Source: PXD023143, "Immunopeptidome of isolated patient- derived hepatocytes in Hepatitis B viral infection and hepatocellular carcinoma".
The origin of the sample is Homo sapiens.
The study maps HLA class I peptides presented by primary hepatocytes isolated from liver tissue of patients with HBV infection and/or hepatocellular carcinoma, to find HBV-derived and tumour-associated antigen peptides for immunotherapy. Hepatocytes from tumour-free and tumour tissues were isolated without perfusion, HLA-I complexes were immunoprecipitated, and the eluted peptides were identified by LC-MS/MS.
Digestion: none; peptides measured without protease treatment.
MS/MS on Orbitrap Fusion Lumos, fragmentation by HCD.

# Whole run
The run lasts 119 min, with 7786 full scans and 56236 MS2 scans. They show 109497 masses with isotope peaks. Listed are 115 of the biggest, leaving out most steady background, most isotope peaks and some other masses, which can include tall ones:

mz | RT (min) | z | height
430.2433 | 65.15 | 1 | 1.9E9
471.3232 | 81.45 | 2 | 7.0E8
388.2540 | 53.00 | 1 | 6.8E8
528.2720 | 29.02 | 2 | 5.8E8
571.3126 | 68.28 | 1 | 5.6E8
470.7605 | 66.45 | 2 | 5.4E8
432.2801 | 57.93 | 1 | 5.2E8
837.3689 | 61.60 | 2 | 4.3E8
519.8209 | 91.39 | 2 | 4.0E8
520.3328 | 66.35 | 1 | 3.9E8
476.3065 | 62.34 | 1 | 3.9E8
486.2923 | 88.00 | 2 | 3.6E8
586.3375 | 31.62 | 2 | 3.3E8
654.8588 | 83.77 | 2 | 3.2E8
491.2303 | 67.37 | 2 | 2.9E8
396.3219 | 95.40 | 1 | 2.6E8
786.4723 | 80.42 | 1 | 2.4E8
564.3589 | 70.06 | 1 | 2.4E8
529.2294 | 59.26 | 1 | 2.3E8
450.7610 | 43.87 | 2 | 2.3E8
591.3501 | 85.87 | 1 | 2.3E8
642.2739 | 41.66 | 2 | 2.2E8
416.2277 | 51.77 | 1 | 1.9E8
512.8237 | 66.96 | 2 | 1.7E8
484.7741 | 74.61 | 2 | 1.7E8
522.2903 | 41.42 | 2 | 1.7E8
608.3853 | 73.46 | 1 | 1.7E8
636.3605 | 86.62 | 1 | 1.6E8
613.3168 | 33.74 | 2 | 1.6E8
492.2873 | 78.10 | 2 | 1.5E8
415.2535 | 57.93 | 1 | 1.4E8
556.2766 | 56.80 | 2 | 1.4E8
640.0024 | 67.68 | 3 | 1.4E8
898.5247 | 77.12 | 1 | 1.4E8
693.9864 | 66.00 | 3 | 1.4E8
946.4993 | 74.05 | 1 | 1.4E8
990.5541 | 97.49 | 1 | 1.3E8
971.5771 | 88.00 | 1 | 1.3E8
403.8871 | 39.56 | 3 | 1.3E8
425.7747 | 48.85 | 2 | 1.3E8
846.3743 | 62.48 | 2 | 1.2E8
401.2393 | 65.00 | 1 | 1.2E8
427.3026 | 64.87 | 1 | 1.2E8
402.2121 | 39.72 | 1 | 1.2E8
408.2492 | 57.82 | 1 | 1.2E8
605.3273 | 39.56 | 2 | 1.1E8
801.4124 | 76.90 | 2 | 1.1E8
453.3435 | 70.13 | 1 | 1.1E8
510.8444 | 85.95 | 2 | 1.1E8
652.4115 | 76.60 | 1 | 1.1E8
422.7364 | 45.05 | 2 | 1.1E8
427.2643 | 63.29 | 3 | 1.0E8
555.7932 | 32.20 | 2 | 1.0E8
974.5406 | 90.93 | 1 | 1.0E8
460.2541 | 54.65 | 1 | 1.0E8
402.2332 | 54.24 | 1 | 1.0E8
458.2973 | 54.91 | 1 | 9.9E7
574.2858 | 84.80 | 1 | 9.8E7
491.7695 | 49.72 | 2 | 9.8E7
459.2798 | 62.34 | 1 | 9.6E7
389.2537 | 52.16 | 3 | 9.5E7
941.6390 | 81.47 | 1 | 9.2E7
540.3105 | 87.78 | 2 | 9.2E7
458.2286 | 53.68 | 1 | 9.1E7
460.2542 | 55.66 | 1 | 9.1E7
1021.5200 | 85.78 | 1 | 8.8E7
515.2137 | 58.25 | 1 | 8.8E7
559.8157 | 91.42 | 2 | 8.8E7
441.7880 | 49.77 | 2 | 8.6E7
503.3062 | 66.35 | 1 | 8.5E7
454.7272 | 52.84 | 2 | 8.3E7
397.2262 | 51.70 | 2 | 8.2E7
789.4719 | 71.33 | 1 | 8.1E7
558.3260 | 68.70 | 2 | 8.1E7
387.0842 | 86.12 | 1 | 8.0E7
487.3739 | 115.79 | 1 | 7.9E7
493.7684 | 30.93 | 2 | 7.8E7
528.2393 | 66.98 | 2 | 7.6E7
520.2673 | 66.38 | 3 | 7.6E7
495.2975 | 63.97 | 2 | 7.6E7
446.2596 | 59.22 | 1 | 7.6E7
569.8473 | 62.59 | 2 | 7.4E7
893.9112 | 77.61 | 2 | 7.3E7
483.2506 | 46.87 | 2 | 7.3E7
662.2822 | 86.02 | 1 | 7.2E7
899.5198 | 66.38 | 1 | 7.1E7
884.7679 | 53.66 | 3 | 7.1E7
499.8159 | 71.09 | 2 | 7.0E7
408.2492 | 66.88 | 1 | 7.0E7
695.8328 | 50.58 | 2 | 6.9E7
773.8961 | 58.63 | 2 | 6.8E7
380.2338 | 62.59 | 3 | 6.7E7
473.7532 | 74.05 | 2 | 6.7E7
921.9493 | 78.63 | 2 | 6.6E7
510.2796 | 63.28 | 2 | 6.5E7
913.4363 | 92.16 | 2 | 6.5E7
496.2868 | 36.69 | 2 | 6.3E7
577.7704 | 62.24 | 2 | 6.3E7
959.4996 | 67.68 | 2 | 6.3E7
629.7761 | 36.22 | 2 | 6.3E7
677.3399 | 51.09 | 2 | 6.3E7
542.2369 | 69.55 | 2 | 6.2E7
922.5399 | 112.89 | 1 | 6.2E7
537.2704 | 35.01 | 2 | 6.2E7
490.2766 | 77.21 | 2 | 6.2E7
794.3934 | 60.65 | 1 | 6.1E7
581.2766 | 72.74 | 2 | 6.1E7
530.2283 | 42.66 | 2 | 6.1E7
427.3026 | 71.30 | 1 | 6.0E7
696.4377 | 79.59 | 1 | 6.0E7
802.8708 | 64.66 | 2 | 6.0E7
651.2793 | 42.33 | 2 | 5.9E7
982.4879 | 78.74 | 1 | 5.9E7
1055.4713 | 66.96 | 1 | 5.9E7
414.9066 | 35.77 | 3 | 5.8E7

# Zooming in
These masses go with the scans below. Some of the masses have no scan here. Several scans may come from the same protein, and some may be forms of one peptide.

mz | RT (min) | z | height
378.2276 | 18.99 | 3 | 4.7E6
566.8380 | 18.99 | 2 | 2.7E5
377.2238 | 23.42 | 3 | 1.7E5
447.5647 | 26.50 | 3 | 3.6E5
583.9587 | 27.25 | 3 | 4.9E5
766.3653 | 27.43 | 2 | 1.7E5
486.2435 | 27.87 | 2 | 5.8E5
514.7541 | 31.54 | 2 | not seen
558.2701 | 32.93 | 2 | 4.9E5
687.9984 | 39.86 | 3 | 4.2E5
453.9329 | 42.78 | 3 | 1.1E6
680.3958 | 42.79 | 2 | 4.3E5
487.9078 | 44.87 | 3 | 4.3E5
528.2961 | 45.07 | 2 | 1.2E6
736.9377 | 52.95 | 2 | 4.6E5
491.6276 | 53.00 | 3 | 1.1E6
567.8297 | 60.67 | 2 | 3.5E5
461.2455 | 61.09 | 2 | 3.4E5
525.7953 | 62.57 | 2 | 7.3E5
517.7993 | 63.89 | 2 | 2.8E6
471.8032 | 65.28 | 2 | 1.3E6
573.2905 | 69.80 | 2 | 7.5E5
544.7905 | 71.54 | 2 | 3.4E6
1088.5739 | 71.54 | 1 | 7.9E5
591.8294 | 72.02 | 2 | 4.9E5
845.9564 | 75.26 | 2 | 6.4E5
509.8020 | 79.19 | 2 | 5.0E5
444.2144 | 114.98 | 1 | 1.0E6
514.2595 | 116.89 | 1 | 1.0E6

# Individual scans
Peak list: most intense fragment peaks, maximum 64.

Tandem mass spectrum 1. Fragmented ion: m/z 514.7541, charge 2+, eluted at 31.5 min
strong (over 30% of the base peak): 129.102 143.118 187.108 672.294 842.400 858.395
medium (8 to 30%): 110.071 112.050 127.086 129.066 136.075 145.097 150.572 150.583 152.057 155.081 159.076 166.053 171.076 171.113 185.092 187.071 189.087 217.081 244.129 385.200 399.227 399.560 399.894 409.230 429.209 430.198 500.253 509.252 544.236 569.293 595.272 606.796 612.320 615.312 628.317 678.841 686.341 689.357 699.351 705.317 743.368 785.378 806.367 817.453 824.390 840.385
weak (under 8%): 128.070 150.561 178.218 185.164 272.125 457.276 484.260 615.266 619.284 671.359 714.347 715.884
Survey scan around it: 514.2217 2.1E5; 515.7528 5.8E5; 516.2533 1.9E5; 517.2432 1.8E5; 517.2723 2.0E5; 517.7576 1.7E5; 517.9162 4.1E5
Possible identities:
1) GLDGAKGDAGPA (confident, 99%)
Peak assignments: 143.118 = a2, 171.113 = b2, 187.108 = y2, 244.129 = y3, 615.312 = y7, 686.341 = y8, 714.347 = b8, 743.368 = y9, 785.378 = b9, 824.390 = b10-H2O, 840.385 = y10-H2O, 842.400 = b10, 858.395 = y10

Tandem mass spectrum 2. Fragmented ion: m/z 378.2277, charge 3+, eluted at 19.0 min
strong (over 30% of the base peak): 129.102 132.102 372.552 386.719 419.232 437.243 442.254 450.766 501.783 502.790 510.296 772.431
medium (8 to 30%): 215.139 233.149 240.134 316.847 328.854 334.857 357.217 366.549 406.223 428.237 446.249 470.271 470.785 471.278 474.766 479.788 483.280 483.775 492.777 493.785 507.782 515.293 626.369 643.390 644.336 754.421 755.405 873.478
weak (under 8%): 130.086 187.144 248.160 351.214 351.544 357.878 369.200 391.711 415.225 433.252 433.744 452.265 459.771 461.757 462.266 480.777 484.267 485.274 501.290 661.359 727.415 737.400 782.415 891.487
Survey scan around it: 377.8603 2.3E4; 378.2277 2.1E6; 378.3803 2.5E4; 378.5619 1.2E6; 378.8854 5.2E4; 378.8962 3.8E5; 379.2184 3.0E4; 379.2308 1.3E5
Possible identities:
1) KTREKEKTL (confident, 99%)
Peak assignments: 132.102 = y1, 215.139 = y2-H2O, 233.149 = y2, 372.552 = parent-NH3^3, 386.719 = b6^2, 442.254 = b7-NH3^2, 450.766 = b7^2, 452.265 = y7^2, 492.777 = b8-NH3^2, 493.785 = y8-H2O^2, 501.290 = b8^2, 502.790 = y8^2, 515.293 = b4, 643.390 = b5, 754.421 = b6-H2O, 755.405 = b6-NH3, 772.431 = b6

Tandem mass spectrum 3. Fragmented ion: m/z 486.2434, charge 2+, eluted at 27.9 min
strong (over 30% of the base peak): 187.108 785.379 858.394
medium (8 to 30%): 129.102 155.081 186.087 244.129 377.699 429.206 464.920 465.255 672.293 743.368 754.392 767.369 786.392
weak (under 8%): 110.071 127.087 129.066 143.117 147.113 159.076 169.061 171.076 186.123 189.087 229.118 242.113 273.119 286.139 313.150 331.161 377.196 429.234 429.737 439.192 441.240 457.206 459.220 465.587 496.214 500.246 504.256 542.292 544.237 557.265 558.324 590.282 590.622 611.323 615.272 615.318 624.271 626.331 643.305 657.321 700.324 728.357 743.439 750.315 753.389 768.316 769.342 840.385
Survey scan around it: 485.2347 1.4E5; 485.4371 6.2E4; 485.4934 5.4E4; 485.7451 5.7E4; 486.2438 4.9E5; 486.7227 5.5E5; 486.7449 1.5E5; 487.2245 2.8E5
Compared with scan 1, the neutral mass is about 57.02 Da lighter. Recurring here: that scan's y2, y3, y9 and y10. Shifted by that mass: that scan's b8 to 657.321 (b7 here), b9 to 728.357 (b8 here), b10 to 785.379 (b9 here).
Possible identities:
1) LDGAKGDAGPA (confident, 99%)
Peak assignments: 127.087 = int GP-CO, 129.066 = int GA, 155.081 = int GP, 186.123 = int KG, 187.108 = y2, 229.118 = b2, 244.129 = y3, 286.139 = b3, 542.292 = b6, 657.321 = b7, 728.357 = b8, 743.368 = y9, 767.369 = b9-H2O, 785.379 = b9, 840.385 = y10-H2O, 858.394 = y10

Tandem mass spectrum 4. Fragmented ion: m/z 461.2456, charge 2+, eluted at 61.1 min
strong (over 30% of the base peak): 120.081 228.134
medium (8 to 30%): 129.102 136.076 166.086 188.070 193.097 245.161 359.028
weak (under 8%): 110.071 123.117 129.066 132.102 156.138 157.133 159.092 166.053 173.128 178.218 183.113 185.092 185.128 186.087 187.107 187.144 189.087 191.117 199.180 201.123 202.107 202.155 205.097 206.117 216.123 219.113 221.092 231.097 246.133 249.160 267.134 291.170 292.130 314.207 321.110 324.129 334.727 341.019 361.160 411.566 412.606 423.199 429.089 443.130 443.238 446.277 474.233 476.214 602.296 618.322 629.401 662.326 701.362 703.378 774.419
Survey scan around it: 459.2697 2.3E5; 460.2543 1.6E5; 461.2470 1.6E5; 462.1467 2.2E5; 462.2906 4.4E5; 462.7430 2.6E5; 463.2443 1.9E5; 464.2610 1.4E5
Possible identities:
1) FAKVPSSW (confident, 98%)
Peak assignments: 120.081 = immonium F, 159.092 = immonium W, 191.117 = a2, 205.097 = y1, 219.113 = b2, 292.130 = y2, 446.277 = b4, 476.214 = y4, 703.378 = y6, 774.419 = y7

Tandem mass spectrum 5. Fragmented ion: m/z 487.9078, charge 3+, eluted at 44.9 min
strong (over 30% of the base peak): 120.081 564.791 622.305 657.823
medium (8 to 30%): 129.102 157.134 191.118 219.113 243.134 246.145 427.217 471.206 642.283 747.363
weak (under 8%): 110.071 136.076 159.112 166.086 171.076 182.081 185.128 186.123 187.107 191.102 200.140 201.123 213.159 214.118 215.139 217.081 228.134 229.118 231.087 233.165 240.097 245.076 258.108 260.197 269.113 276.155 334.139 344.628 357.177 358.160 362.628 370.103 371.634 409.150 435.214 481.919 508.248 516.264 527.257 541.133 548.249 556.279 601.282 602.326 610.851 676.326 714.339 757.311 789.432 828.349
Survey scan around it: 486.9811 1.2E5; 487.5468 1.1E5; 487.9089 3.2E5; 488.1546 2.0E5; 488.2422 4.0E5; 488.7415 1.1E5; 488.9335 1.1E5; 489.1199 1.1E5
Possible identities:
1) FADPSRADDARQL (probable, 90%)
Peak assignments: 120.081 = immonium F, 191.118 = a2, 219.113 = b2, 243.134 = y2-NH3, 334.139 = b3, 516.264 = y9^2, 527.257 = int PSRAD, 556.279 = y10-NH3^2, 564.791 = y10^2, 602.326 = y5, 622.305 = y11^2, 642.283 = int PSRADD, 657.823 = y12^2

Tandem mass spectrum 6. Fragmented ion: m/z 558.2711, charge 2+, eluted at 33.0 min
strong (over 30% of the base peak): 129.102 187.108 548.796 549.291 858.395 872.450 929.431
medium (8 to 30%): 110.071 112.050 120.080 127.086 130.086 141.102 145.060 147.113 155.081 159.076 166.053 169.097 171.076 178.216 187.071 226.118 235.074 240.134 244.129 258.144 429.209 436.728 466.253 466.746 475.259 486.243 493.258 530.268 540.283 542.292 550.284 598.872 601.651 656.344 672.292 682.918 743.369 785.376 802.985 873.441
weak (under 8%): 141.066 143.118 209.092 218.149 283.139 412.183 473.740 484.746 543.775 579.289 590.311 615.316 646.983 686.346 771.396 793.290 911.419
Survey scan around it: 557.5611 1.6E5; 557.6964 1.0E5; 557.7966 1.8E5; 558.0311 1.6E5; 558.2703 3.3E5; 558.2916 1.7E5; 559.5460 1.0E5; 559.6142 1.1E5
Relative to scan 1, this peptide measures about 87.03 Da heavier. Recurring here: scan 1's y2, y3, y9 and y10. Moved by the same mass: that scan's b2 to 258.144 (b3 here), b10 to 929.431 (b11 here).
Possible identities:
1) SGLDGAKGDAGPA (confident, 98%)
Peak assignments: 145.060 = b2, 169.097 = y2-H2O, 187.108 = y2, 226.118 = y3-H2O, 240.134 = b3-H2O, 244.129 = y3, 258.144 = b3, 412.183 = b5-H2O, 486.243 = y11^2, 686.346 = b8, 743.369 = y9, 858.395 = y10, 911.419 = b11-H2O, 929.431 = b11

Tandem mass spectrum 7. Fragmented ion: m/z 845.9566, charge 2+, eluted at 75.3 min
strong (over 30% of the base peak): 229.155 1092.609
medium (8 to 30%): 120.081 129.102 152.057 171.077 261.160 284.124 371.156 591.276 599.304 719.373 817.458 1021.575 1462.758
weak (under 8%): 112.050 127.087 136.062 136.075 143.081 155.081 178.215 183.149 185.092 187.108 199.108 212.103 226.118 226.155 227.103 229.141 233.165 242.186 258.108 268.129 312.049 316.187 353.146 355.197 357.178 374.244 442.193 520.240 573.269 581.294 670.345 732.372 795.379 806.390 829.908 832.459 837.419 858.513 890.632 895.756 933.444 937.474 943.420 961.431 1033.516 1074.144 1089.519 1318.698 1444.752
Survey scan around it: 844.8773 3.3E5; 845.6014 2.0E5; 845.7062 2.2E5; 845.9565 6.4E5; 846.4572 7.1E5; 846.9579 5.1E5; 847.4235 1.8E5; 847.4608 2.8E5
Possible identities:
1) LFLKPSTAYAPEGSPI (confident, 99%)
Peak assignments: 120.081 = immonium F, 136.075 = immonium Y, 185.092 = int PS, 199.108 = int PE-CO, 226.155 = int KP, 227.103 = int PE, 229.155 = y2, 233.165 = a2, 242.186 = int LK, 261.160 = b2, 284.124 = int PEG, 316.187 = y3, 355.197 = y4-H2O, 357.178 = int PSTA, 371.156 = int PEGS, 374.244 = b3, 520.240 = int PSTAY, 581.294 = y6-H2O, 591.276 = int PSTAYA, 599.304 = y6, 670.345 = y7, 858.513 = b8, 1021.575 = b9, 1092.609 = b10, 1318.698 = b12, 1444.752 = b14-H2O, 1462.758 = b14

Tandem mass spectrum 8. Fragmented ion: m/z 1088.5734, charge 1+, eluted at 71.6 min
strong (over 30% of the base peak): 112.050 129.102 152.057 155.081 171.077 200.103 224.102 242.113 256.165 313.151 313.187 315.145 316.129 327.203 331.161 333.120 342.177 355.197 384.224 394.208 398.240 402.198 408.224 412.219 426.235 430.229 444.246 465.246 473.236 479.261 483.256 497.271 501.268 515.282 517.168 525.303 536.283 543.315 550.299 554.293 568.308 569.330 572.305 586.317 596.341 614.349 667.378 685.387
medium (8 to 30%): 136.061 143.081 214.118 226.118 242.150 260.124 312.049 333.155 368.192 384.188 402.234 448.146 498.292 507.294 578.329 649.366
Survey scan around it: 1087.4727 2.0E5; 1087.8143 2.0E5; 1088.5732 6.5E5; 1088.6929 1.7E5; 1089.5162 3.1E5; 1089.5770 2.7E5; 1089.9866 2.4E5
Possible identities:
1) VASTAIAAAQW (confident, 99%)
Peak assignments: 315.145 = y2-H2O, 333.155 = y2, 402.234 = a5, 412.219 = b5-H2O, 430.229 = b5, 525.303 = b6-H2O, 543.315 = b6, 596.341 = b7-H2O, 614.349 = b7, 667.378 = b8-H2O, 685.387 = b8

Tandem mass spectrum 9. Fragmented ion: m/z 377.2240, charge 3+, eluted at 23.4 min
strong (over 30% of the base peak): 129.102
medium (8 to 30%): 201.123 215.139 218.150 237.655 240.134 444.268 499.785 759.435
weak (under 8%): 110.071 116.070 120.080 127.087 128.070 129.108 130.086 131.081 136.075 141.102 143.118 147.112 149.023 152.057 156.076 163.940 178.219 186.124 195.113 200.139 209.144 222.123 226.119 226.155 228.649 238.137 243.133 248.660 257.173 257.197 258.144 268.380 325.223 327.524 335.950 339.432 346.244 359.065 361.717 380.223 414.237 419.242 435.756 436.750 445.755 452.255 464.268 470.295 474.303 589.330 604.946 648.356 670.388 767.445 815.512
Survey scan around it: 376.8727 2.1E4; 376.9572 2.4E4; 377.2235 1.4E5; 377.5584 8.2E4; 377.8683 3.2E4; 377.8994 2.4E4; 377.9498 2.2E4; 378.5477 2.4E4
Possible identities:
1) LEKGLDGAKKA (confident, 99%)
Peak assignments: 200.139 = y2-H2O, 201.123 = y2-NH3, 209.144 = y4^2, 215.139 = a2, 218.150 = y2, 237.655 = y5^2, 243.133 = b2, 346.244 = y3, 380.223 = y8^2, 414.237 = int KGLD, 435.756 = y9-NH3^2, 444.268 = y9^2, 474.303 = y5, 499.785 = y10-H2O^2, 589.330 = y6, 759.435 = y8

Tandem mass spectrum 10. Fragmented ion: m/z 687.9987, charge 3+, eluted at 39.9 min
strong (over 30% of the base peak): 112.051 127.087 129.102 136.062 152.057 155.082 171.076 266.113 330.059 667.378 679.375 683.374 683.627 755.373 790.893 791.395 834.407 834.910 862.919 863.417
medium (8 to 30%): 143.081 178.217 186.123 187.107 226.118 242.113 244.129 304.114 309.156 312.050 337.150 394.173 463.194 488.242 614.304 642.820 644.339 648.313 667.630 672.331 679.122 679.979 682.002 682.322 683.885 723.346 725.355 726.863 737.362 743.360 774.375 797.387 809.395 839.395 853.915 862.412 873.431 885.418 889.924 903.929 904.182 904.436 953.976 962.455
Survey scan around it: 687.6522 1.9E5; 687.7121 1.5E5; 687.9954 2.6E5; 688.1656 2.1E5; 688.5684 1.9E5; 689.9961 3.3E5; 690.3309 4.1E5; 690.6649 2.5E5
Possible identities: none found

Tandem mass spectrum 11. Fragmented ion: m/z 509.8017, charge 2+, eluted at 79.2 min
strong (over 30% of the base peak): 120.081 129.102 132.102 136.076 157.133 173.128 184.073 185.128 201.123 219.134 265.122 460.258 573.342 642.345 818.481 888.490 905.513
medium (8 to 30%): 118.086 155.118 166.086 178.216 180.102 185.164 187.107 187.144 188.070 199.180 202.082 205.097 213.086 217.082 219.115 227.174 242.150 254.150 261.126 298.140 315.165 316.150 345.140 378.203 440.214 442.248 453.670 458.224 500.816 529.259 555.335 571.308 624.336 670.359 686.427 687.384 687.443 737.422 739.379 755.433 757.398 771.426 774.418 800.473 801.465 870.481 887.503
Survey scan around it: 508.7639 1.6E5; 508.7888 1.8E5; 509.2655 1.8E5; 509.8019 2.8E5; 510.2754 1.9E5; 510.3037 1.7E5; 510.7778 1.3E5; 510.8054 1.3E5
Possible identities:
1) ISMKILNSL (confident, 99%)
Peak assignments: 132.102 = y1, 173.128 = a2, 184.073 = int NS-H2O, 199.180 = int IL-CO, 201.123 = b2, 202.082 = int NS, 219.134 = y2, 227.174 = int IL, 315.165 = y3-H2O, 316.150 = y3-NH3, 442.248 = b4-H2O, 460.258 = b4, 555.335 = b5-H2O, 573.342 = b5, 686.427 = b6, 687.443 = y6, 800.473 = b7, 818.481 = y7, 870.481 = b8-NH3, 887.503 = b8, 888.490 = y8-NH3, 905.513 = y8

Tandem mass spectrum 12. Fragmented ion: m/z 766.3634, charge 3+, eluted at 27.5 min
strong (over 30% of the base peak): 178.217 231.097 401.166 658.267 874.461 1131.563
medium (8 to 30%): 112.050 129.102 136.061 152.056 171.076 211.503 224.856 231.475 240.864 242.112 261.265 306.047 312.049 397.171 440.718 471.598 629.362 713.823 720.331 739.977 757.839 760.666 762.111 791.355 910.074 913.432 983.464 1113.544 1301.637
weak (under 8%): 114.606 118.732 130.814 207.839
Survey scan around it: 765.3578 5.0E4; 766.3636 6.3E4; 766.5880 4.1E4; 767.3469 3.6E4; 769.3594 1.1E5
Possible identities: unidentified

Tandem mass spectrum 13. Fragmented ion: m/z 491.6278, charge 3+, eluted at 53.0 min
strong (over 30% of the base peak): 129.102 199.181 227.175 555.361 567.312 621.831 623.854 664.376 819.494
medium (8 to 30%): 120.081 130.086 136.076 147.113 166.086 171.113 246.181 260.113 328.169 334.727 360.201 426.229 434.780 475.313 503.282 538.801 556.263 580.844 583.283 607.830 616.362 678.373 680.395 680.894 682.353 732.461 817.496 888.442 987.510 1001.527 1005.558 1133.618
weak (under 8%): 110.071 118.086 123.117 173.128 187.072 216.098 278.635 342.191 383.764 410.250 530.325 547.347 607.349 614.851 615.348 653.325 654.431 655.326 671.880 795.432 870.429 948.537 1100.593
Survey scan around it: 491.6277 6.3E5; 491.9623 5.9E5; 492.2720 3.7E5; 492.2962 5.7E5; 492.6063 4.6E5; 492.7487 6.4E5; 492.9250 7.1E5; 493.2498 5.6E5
Possible identities:
1) LLLGAGESGKSTIVK (confident, 99%)
Peak assignments: 129.102 = y1-H2O, 130.086 = y1-NH3, 147.113 = y1, 171.113 = int LG, 187.072 = int GE, 199.181 = a2, 227.175 = b2, 246.181 = y2, 410.250 = y8^2, 503.282 = y10^2, 538.801 = y11^2, 547.347 = y5, 567.312 = y12^2, 614.851 = y13-H2O^2, 615.348 = y13-H2O^2 13C, 623.854 = y13^2, 671.880 = y14-NH3^2, 680.395 = y14^2, 680.894 = y14^2 13C, 732.461 = y7, 819.494 = y8, 948.537 = y9, 1005.558 = y10, 1133.618 = y12

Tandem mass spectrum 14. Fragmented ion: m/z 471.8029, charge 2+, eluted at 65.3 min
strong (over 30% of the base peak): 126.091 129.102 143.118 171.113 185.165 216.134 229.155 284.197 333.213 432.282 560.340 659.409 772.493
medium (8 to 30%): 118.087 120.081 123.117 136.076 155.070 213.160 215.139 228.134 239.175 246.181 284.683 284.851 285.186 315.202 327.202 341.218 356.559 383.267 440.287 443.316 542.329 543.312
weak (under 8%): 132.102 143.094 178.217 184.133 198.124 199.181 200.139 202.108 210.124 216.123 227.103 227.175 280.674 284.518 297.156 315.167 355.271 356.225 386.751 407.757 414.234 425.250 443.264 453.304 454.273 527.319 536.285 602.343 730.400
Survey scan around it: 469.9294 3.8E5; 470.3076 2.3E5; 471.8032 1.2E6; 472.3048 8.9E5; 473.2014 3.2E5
Possible identities:
1) GLLVQVSKV (confident, 99%)
Peak assignments: 118.087 = y1, 143.118 = a2, 171.113 = b2, 185.165 = int LV-CO, 198.124 = int SK-H2O, 199.181 = int LL-CO, 200.139 = int VQ-CO, 213.160 = int LV, 216.134 = int SK, 227.175 = int LL, 228.134 = int VQ, 229.155 = y2-NH3, 246.181 = y2, 280.674 = y5^2, 284.197 = b3, 297.156 = int QVS-H2O, 315.167 = int QVS, 315.202 = y3-H2O, 327.202 = int VQV, 333.213 = y3, 341.218 = int LVQ, 355.271 = a4, 383.267 = b4, 386.751 = y7^2, 414.234 = int VQVS, 432.282 = y4, 440.287 = int LVQV, 443.264 = int QVSK, 542.329 = y5-H2O, 543.312 = y5-NH3, 560.340 = y5, 659.409 = y6, 772.493 = y7

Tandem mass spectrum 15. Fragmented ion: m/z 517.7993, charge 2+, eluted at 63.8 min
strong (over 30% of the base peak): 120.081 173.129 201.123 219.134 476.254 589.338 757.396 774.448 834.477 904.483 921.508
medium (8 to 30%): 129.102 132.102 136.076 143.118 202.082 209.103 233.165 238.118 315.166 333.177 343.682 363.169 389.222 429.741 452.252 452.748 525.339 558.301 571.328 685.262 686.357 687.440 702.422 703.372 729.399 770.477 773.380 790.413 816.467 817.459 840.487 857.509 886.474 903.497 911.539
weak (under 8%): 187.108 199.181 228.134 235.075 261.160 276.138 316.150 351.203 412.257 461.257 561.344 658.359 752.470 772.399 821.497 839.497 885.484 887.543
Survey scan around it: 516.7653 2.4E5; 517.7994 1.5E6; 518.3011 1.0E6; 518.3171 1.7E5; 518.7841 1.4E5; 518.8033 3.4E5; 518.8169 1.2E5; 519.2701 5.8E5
Relative to scan 11, the neutral mass is about 16.00 Da heavier. Recurring here: that scan's b2, y1, y2 and y6. Moved by the same mass: scan 11's b4 to 476.254, b5 to 589.338, b6 to 702.422, b7 to 816.467, b8 to 903.497.
Possible identities:
1) ISM[Oxidation]KILNSL (confident, 99%)
Peak assignments: 132.102 = y1, 173.129 = a2, 201.123 = b2, 202.082 = int NS, 219.134 = y2, 228.134 = int LN, 235.075 = int SM[Oxidation], 276.138 = int M[Oxidation]K, 315.166 = y3-H2O, 316.150 = y3-NH3, 333.177 = y3, 363.169 = int SM[Oxidation]K, 389.222 = int M[Oxidation]KI, 412.257 = b4-CH4SO, 452.252 = b8^2, 452.748 = y8-NH3^2, 461.257 = y8^2, 476.254 = b4, 525.339 = b5-CH4SO, 561.344 = a5, 571.328 = b5-H2O, 589.338 = b5, 687.440 = y6, 702.422 = b6, 752.470 = b7-CH4SO, 770.477 = y7-CH4SO, 816.467 = b7, 834.477 = y7, 839.497 = b8-CH4SO, 857.509 = y8-CH4SO, 885.484 = b8-H2O, 886.474 = b8-NH3, 903.497 = b8, 904.483 = y8-NH3, 921.508 = y8

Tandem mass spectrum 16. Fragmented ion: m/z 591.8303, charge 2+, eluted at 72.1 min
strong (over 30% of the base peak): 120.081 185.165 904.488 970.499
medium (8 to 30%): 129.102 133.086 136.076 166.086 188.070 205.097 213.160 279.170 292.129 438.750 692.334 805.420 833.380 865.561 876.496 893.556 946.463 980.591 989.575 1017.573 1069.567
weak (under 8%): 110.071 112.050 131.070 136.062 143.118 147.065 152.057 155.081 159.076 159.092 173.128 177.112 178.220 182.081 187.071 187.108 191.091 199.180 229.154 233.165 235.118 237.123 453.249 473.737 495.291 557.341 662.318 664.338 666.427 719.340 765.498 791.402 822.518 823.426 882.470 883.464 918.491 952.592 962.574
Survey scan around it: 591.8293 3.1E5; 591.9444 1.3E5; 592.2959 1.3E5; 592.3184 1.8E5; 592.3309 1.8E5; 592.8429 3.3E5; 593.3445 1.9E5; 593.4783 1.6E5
Possible identities:
1) IVSTRSPYLF (confident, 99%)
Peak assignments: 120.081 = immonium F, 136.076 = immonium Y, 166.086 = y1, 185.165 = a2, 187.108 = int VS, 213.160 = b2, 279.170 = y2, 557.341 = b5, 876.496 = a8, 883.464 = y7, 904.488 = b8, 970.499 = y8, 989.575 = a9, 1017.573 = b9, 1069.567 = y9

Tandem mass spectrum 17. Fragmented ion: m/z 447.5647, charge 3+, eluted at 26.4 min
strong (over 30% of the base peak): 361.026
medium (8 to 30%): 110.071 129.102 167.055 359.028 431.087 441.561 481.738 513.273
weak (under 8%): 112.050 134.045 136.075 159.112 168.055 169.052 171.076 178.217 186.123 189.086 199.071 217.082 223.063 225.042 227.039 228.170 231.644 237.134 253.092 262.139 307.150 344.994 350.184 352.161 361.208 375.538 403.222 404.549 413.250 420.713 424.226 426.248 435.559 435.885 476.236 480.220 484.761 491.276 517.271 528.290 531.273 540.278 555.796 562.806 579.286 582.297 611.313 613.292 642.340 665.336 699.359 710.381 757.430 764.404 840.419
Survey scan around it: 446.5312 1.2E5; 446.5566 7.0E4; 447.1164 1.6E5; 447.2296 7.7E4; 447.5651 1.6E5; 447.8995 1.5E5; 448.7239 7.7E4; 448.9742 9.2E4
Possible identities:
1) ESVGKGAVHDVKD (confident, 99%)
Peak assignments: 110.071 = immonium H, 134.045 = y1, 189.086 = a2, 199.071 = b2-H2O, 217.082 = b2, 262.139 = y2, 307.150 = y5^2, 352.161 = int VHD, 361.208 = y3, 375.538 = y11^3, 404.549 = y12^3, 420.713 = y8^2, 424.226 = b9-H2O^2, 441.561 = parent-H2O^3, 476.236 = y4, 481.738 = b10-H2O^2, 484.761 = y9^2, 513.273 = y10^2, 531.273 = b11-H2O^2, 540.278 = b11^2, 562.806 = y11^2, 611.313 = b7-H2O, 613.292 = y5, 710.381 = b8-H2O, 840.419 = y8

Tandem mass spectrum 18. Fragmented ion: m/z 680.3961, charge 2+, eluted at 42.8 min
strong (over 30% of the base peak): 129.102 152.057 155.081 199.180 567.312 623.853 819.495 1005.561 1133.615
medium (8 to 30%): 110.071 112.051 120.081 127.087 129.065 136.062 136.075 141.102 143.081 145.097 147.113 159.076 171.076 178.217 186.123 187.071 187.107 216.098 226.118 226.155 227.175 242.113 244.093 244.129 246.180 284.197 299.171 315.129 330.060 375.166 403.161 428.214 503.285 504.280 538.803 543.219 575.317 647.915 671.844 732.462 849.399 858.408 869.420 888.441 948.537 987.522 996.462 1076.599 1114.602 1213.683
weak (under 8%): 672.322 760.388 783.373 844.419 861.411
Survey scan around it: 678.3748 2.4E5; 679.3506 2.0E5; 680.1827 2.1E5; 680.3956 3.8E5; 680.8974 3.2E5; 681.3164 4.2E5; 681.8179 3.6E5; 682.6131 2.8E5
Relative to scan 13, the neutral mass is about 113.08 Da lighter. Recurring here: that scan's y8, y9, y10, y10^2, y11^2, y12, y12^2 and y13^2.
Possible identities:
1) LLGAGESGKSTIVK (confident, 99%)
Peak assignments: 129.065 = int GA, 129.102 = y1-H2O, 147.113 = y1, 159.076 = int GE-CO, 186.123 = int GK, 187.071 = int GE, 199.180 = a2, 227.175 = b2, 246.180 = y2, 284.197 = b3, 299.171 = int LGAG, 315.129 = int GAGE, 503.285 = y10^2, 538.803 = y11^2, 567.312 = y12^2, 623.853 = y13^2, 732.462 = y7, 819.495 = y8, 948.537 = y9, 1005.561 = y10, 1076.599 = y11, 1114.602 = b12, 1133.615 = y12, 1213.683 = b13

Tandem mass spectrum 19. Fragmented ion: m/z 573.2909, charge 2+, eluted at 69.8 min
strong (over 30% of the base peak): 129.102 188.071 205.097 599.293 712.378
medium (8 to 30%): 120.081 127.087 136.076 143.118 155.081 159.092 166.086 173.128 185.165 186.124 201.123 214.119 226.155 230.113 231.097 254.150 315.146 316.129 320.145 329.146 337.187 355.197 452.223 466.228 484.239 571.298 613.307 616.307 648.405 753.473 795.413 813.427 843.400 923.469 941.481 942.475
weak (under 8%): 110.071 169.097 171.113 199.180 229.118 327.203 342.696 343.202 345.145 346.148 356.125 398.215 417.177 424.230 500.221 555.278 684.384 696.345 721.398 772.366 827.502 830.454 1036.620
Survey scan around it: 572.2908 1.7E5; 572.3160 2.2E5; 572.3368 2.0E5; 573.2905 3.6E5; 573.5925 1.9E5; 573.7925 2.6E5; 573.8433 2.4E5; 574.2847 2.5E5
Possible identities:
1) VTNHFITQW (confident, 99%)
Peak assignments: 110.071 = immonium H, 120.081 = immonium F, 159.092 = immonium W, 173.128 = a2, 201.123 = b2, 205.097 = y1, 315.146 = y2-H2O, 316.129 = y2-NH3, 398.215 = b7-H2O^2, 417.177 = y3-NH3, 424.230 = a4, 452.223 = b4, 500.221 = int TNHF, 571.298 = a5, 599.293 = b5, 684.384 = a6, 712.378 = b6, 795.413 = b7-H2O, 813.427 = b7, 923.469 = b8-H2O, 941.481 = b8

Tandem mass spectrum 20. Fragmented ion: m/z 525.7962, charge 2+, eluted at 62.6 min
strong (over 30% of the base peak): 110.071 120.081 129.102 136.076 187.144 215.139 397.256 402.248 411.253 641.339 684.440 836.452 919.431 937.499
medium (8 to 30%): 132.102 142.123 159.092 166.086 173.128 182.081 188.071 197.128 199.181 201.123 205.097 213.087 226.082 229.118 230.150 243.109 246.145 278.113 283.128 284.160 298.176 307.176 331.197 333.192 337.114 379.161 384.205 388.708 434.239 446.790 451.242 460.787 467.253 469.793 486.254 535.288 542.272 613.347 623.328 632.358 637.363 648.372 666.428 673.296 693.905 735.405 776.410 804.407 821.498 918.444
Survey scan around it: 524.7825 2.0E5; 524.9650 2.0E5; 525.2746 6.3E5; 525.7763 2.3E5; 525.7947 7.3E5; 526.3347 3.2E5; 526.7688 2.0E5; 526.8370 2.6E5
Possible identities:
1) ITTSLTTKW (confident, 99%)
Peak assignments: 159.092 = immonium W, 187.144 = a2, 197.128 = b2-H2O, 205.097 = y1, 215.139 = b2, 298.176 = b3-H2O, 331.197 = int TTK, 333.192 = y2, 434.239 = y3, 535.288 = y4, 648.372 = y5, 735.405 = y6, 836.452 = y7, 937.499 = y8

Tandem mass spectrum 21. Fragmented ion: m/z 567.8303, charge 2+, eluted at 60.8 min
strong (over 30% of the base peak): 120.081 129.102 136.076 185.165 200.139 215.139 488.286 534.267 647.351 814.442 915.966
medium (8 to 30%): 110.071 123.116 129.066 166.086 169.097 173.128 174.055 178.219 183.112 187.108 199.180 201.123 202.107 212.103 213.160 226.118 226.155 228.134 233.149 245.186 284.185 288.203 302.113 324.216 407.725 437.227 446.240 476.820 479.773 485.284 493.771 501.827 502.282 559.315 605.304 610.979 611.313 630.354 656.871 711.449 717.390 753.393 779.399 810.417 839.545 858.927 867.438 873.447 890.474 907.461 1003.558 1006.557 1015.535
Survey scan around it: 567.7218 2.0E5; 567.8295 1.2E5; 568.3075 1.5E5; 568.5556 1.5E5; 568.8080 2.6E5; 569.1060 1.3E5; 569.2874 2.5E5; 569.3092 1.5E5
Possible identities:
1) KTFKDVGNLL (likely, 75%)
Peak assignments: 120.081 = immonium F, 245.186 = y2, 437.227 = b8-NH3^2, 488.286 = b4-NH3, 493.771 = b9-NH3^2, 502.282 = b9^2, 559.315 = parent-NH3^2, 873.447 = b8-NH3, 890.474 = b8, 1003.558 = b9, 1006.557 = y9

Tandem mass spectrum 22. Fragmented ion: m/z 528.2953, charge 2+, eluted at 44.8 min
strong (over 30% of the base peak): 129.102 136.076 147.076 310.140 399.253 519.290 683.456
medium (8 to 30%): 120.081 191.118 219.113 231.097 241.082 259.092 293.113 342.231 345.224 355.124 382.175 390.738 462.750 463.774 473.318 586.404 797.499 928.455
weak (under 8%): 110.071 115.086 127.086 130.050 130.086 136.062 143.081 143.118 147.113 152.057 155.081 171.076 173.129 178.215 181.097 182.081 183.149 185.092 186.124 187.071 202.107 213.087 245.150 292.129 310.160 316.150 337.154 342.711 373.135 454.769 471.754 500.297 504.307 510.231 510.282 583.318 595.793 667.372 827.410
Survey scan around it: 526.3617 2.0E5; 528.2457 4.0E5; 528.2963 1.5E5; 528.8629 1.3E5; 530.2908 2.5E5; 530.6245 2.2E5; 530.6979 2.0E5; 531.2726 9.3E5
Possible identities:
1) EENPLKRGL (confident, 99%)
Peak assignments: 231.097 = a2, 241.082 = b2-H2O, 259.092 = b2, 342.231 = y6^2, 345.224 = y3, 355.124 = b3-H2O, 373.135 = b3, 390.738 = y7-NH3^2, 399.253 = y7^2, 454.769 = y8-H2O^2, 462.750 = b8^2, 463.774 = y8^2, 473.318 = y4, 519.290 = parent-H2O^2, 586.404 = y5, 683.456 = y6, 797.499 = y7

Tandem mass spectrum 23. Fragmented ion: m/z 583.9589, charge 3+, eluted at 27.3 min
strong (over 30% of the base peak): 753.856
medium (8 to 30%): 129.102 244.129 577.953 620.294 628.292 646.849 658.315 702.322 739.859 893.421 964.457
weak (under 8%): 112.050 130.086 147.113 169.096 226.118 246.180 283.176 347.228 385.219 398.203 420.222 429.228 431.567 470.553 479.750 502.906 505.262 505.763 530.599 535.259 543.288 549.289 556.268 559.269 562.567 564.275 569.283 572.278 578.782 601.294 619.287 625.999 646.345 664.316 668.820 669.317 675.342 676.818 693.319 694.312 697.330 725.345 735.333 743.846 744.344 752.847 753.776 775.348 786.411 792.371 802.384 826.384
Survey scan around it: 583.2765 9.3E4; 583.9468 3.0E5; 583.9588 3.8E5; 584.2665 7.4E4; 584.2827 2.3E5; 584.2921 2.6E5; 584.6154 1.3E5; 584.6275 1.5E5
Possible identities:
1) RIDGTDKATQDSDTVK (confident, 99%)
Peak assignments: 129.102 = y1-H2O, 130.086 = y1-NH3, 147.113 = y1, 246.180 = y2, 347.228 = y3, 385.219 = b3, 420.222 = b8-H2O^2, 429.228 = b8^2, 479.750 = b9^2, 543.288 = b5, 549.289 = y5, 577.953 = parent-H2O^3, 601.294 = b11^2, 658.315 = b6, 664.316 = y6, 693.319 = b13-H2O^2, 702.322 = b13^2, 743.846 = b14-H2O^2, 744.344 = b14-H2O^2 13C, 752.847 = b14^2, 775.348 = y7-NH3, 786.411 = b7, 792.371 = y7, 802.384 = b15^2, 893.421 = y8, 964.457 = y9

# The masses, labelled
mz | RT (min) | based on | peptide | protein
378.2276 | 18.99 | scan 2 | KTREKEKTL | WASHC2A (or a close relative)
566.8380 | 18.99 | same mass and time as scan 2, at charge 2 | KTREKEKTL | WASHC2A (or a close relative)
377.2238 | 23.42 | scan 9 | LEKGLDGAKKA | DCD, a contaminant
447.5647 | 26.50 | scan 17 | ESVGKGAVHDVKD | DCD, a contaminant
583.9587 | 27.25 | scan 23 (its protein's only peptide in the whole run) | RIDGTDKATQDSDTVK | TOR1AIP1 (rests on one peptide)
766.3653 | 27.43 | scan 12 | no label | -
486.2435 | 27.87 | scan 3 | LDGAKGDAGPA | COL1A1
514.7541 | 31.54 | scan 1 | GLDGAKGDAGPA | COL1A1
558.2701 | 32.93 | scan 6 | SGLDGAKGDAGPA | COL1A1
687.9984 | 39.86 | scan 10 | no label | -
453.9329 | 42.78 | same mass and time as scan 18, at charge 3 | LLGAGESGKSTIVK | GNAI2 (or a close relative)
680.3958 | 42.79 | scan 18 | LLGAGESGKSTIVK | GNAI2 (or a close relative)
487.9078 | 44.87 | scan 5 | FADPSRADDARQL | GNAI2
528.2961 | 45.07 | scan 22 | EENPLKRGL | RBM5
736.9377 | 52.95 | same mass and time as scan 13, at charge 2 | LLLGAGESGKSTIVK | GNAI2 (or a close relative)
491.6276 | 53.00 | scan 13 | LLLGAGESGKSTIVK | GNAI2 (or a close relative)
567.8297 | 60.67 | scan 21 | KTFKDVGNLL (uncertain) | SMC4, if the peptide is right
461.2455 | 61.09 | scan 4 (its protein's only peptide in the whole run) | FAKVPSSW | SLFN5 (rests on one peptide)
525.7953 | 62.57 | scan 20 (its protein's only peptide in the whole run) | ITTSLTTKW | UGGT1 (rests on one peptide)
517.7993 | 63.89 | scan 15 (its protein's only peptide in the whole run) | ISM[Oxidation]KILNSL | DDX46 (rests on one peptide)
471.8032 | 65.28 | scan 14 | GLLVQVSKV | CD209
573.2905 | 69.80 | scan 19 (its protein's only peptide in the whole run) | VTNHFITQW | IPO7 (rests on one peptide)
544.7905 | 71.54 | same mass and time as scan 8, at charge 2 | VASTAIAAAQW | RBM5 (or a close relative)
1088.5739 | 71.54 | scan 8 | VASTAIAAAQW | RBM5 (or a close relative)
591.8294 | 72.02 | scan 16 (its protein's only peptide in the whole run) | IVSTRSPYLF | PLRG1 (rests on one peptide)
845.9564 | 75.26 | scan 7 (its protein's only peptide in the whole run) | LFLKPSTAYAPEGSPI | FAHD1 (rests on one peptide)
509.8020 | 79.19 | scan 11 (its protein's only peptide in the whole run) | ISMKILNSL | DDX46 (rests on one peptide)
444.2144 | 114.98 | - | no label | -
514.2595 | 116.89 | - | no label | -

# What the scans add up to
- Scans 1, 3 and 6: 3 peptides of Collagen alpha-1(I) chain (COL1A1, P02452). These scans cover residues 271-283 of its 1464 residues.
- Scans 5, 13 and 18: 3 peptides of Guanine nucleotide-binding protein G(i) subunit alpha-2 (GNAI2, P04899). These scans cover residues 37-51 and 95-107 of its 355 residues. 2 of the peptides could also come from a close relative.
- Scans 8 and 22: 2 peptides of RNA-binding protein 5 (RBM5, P52756). These scans cover residues 333-343 and 608-616 of its 815 residues. 1 of the peptides could also come from a close relative.
- Scans 9 and 17: 2 peptides of Dermcidin (DCD, P81605), a common contaminant. These scans cover residues 66-76 and 92-104 of its 110 residues.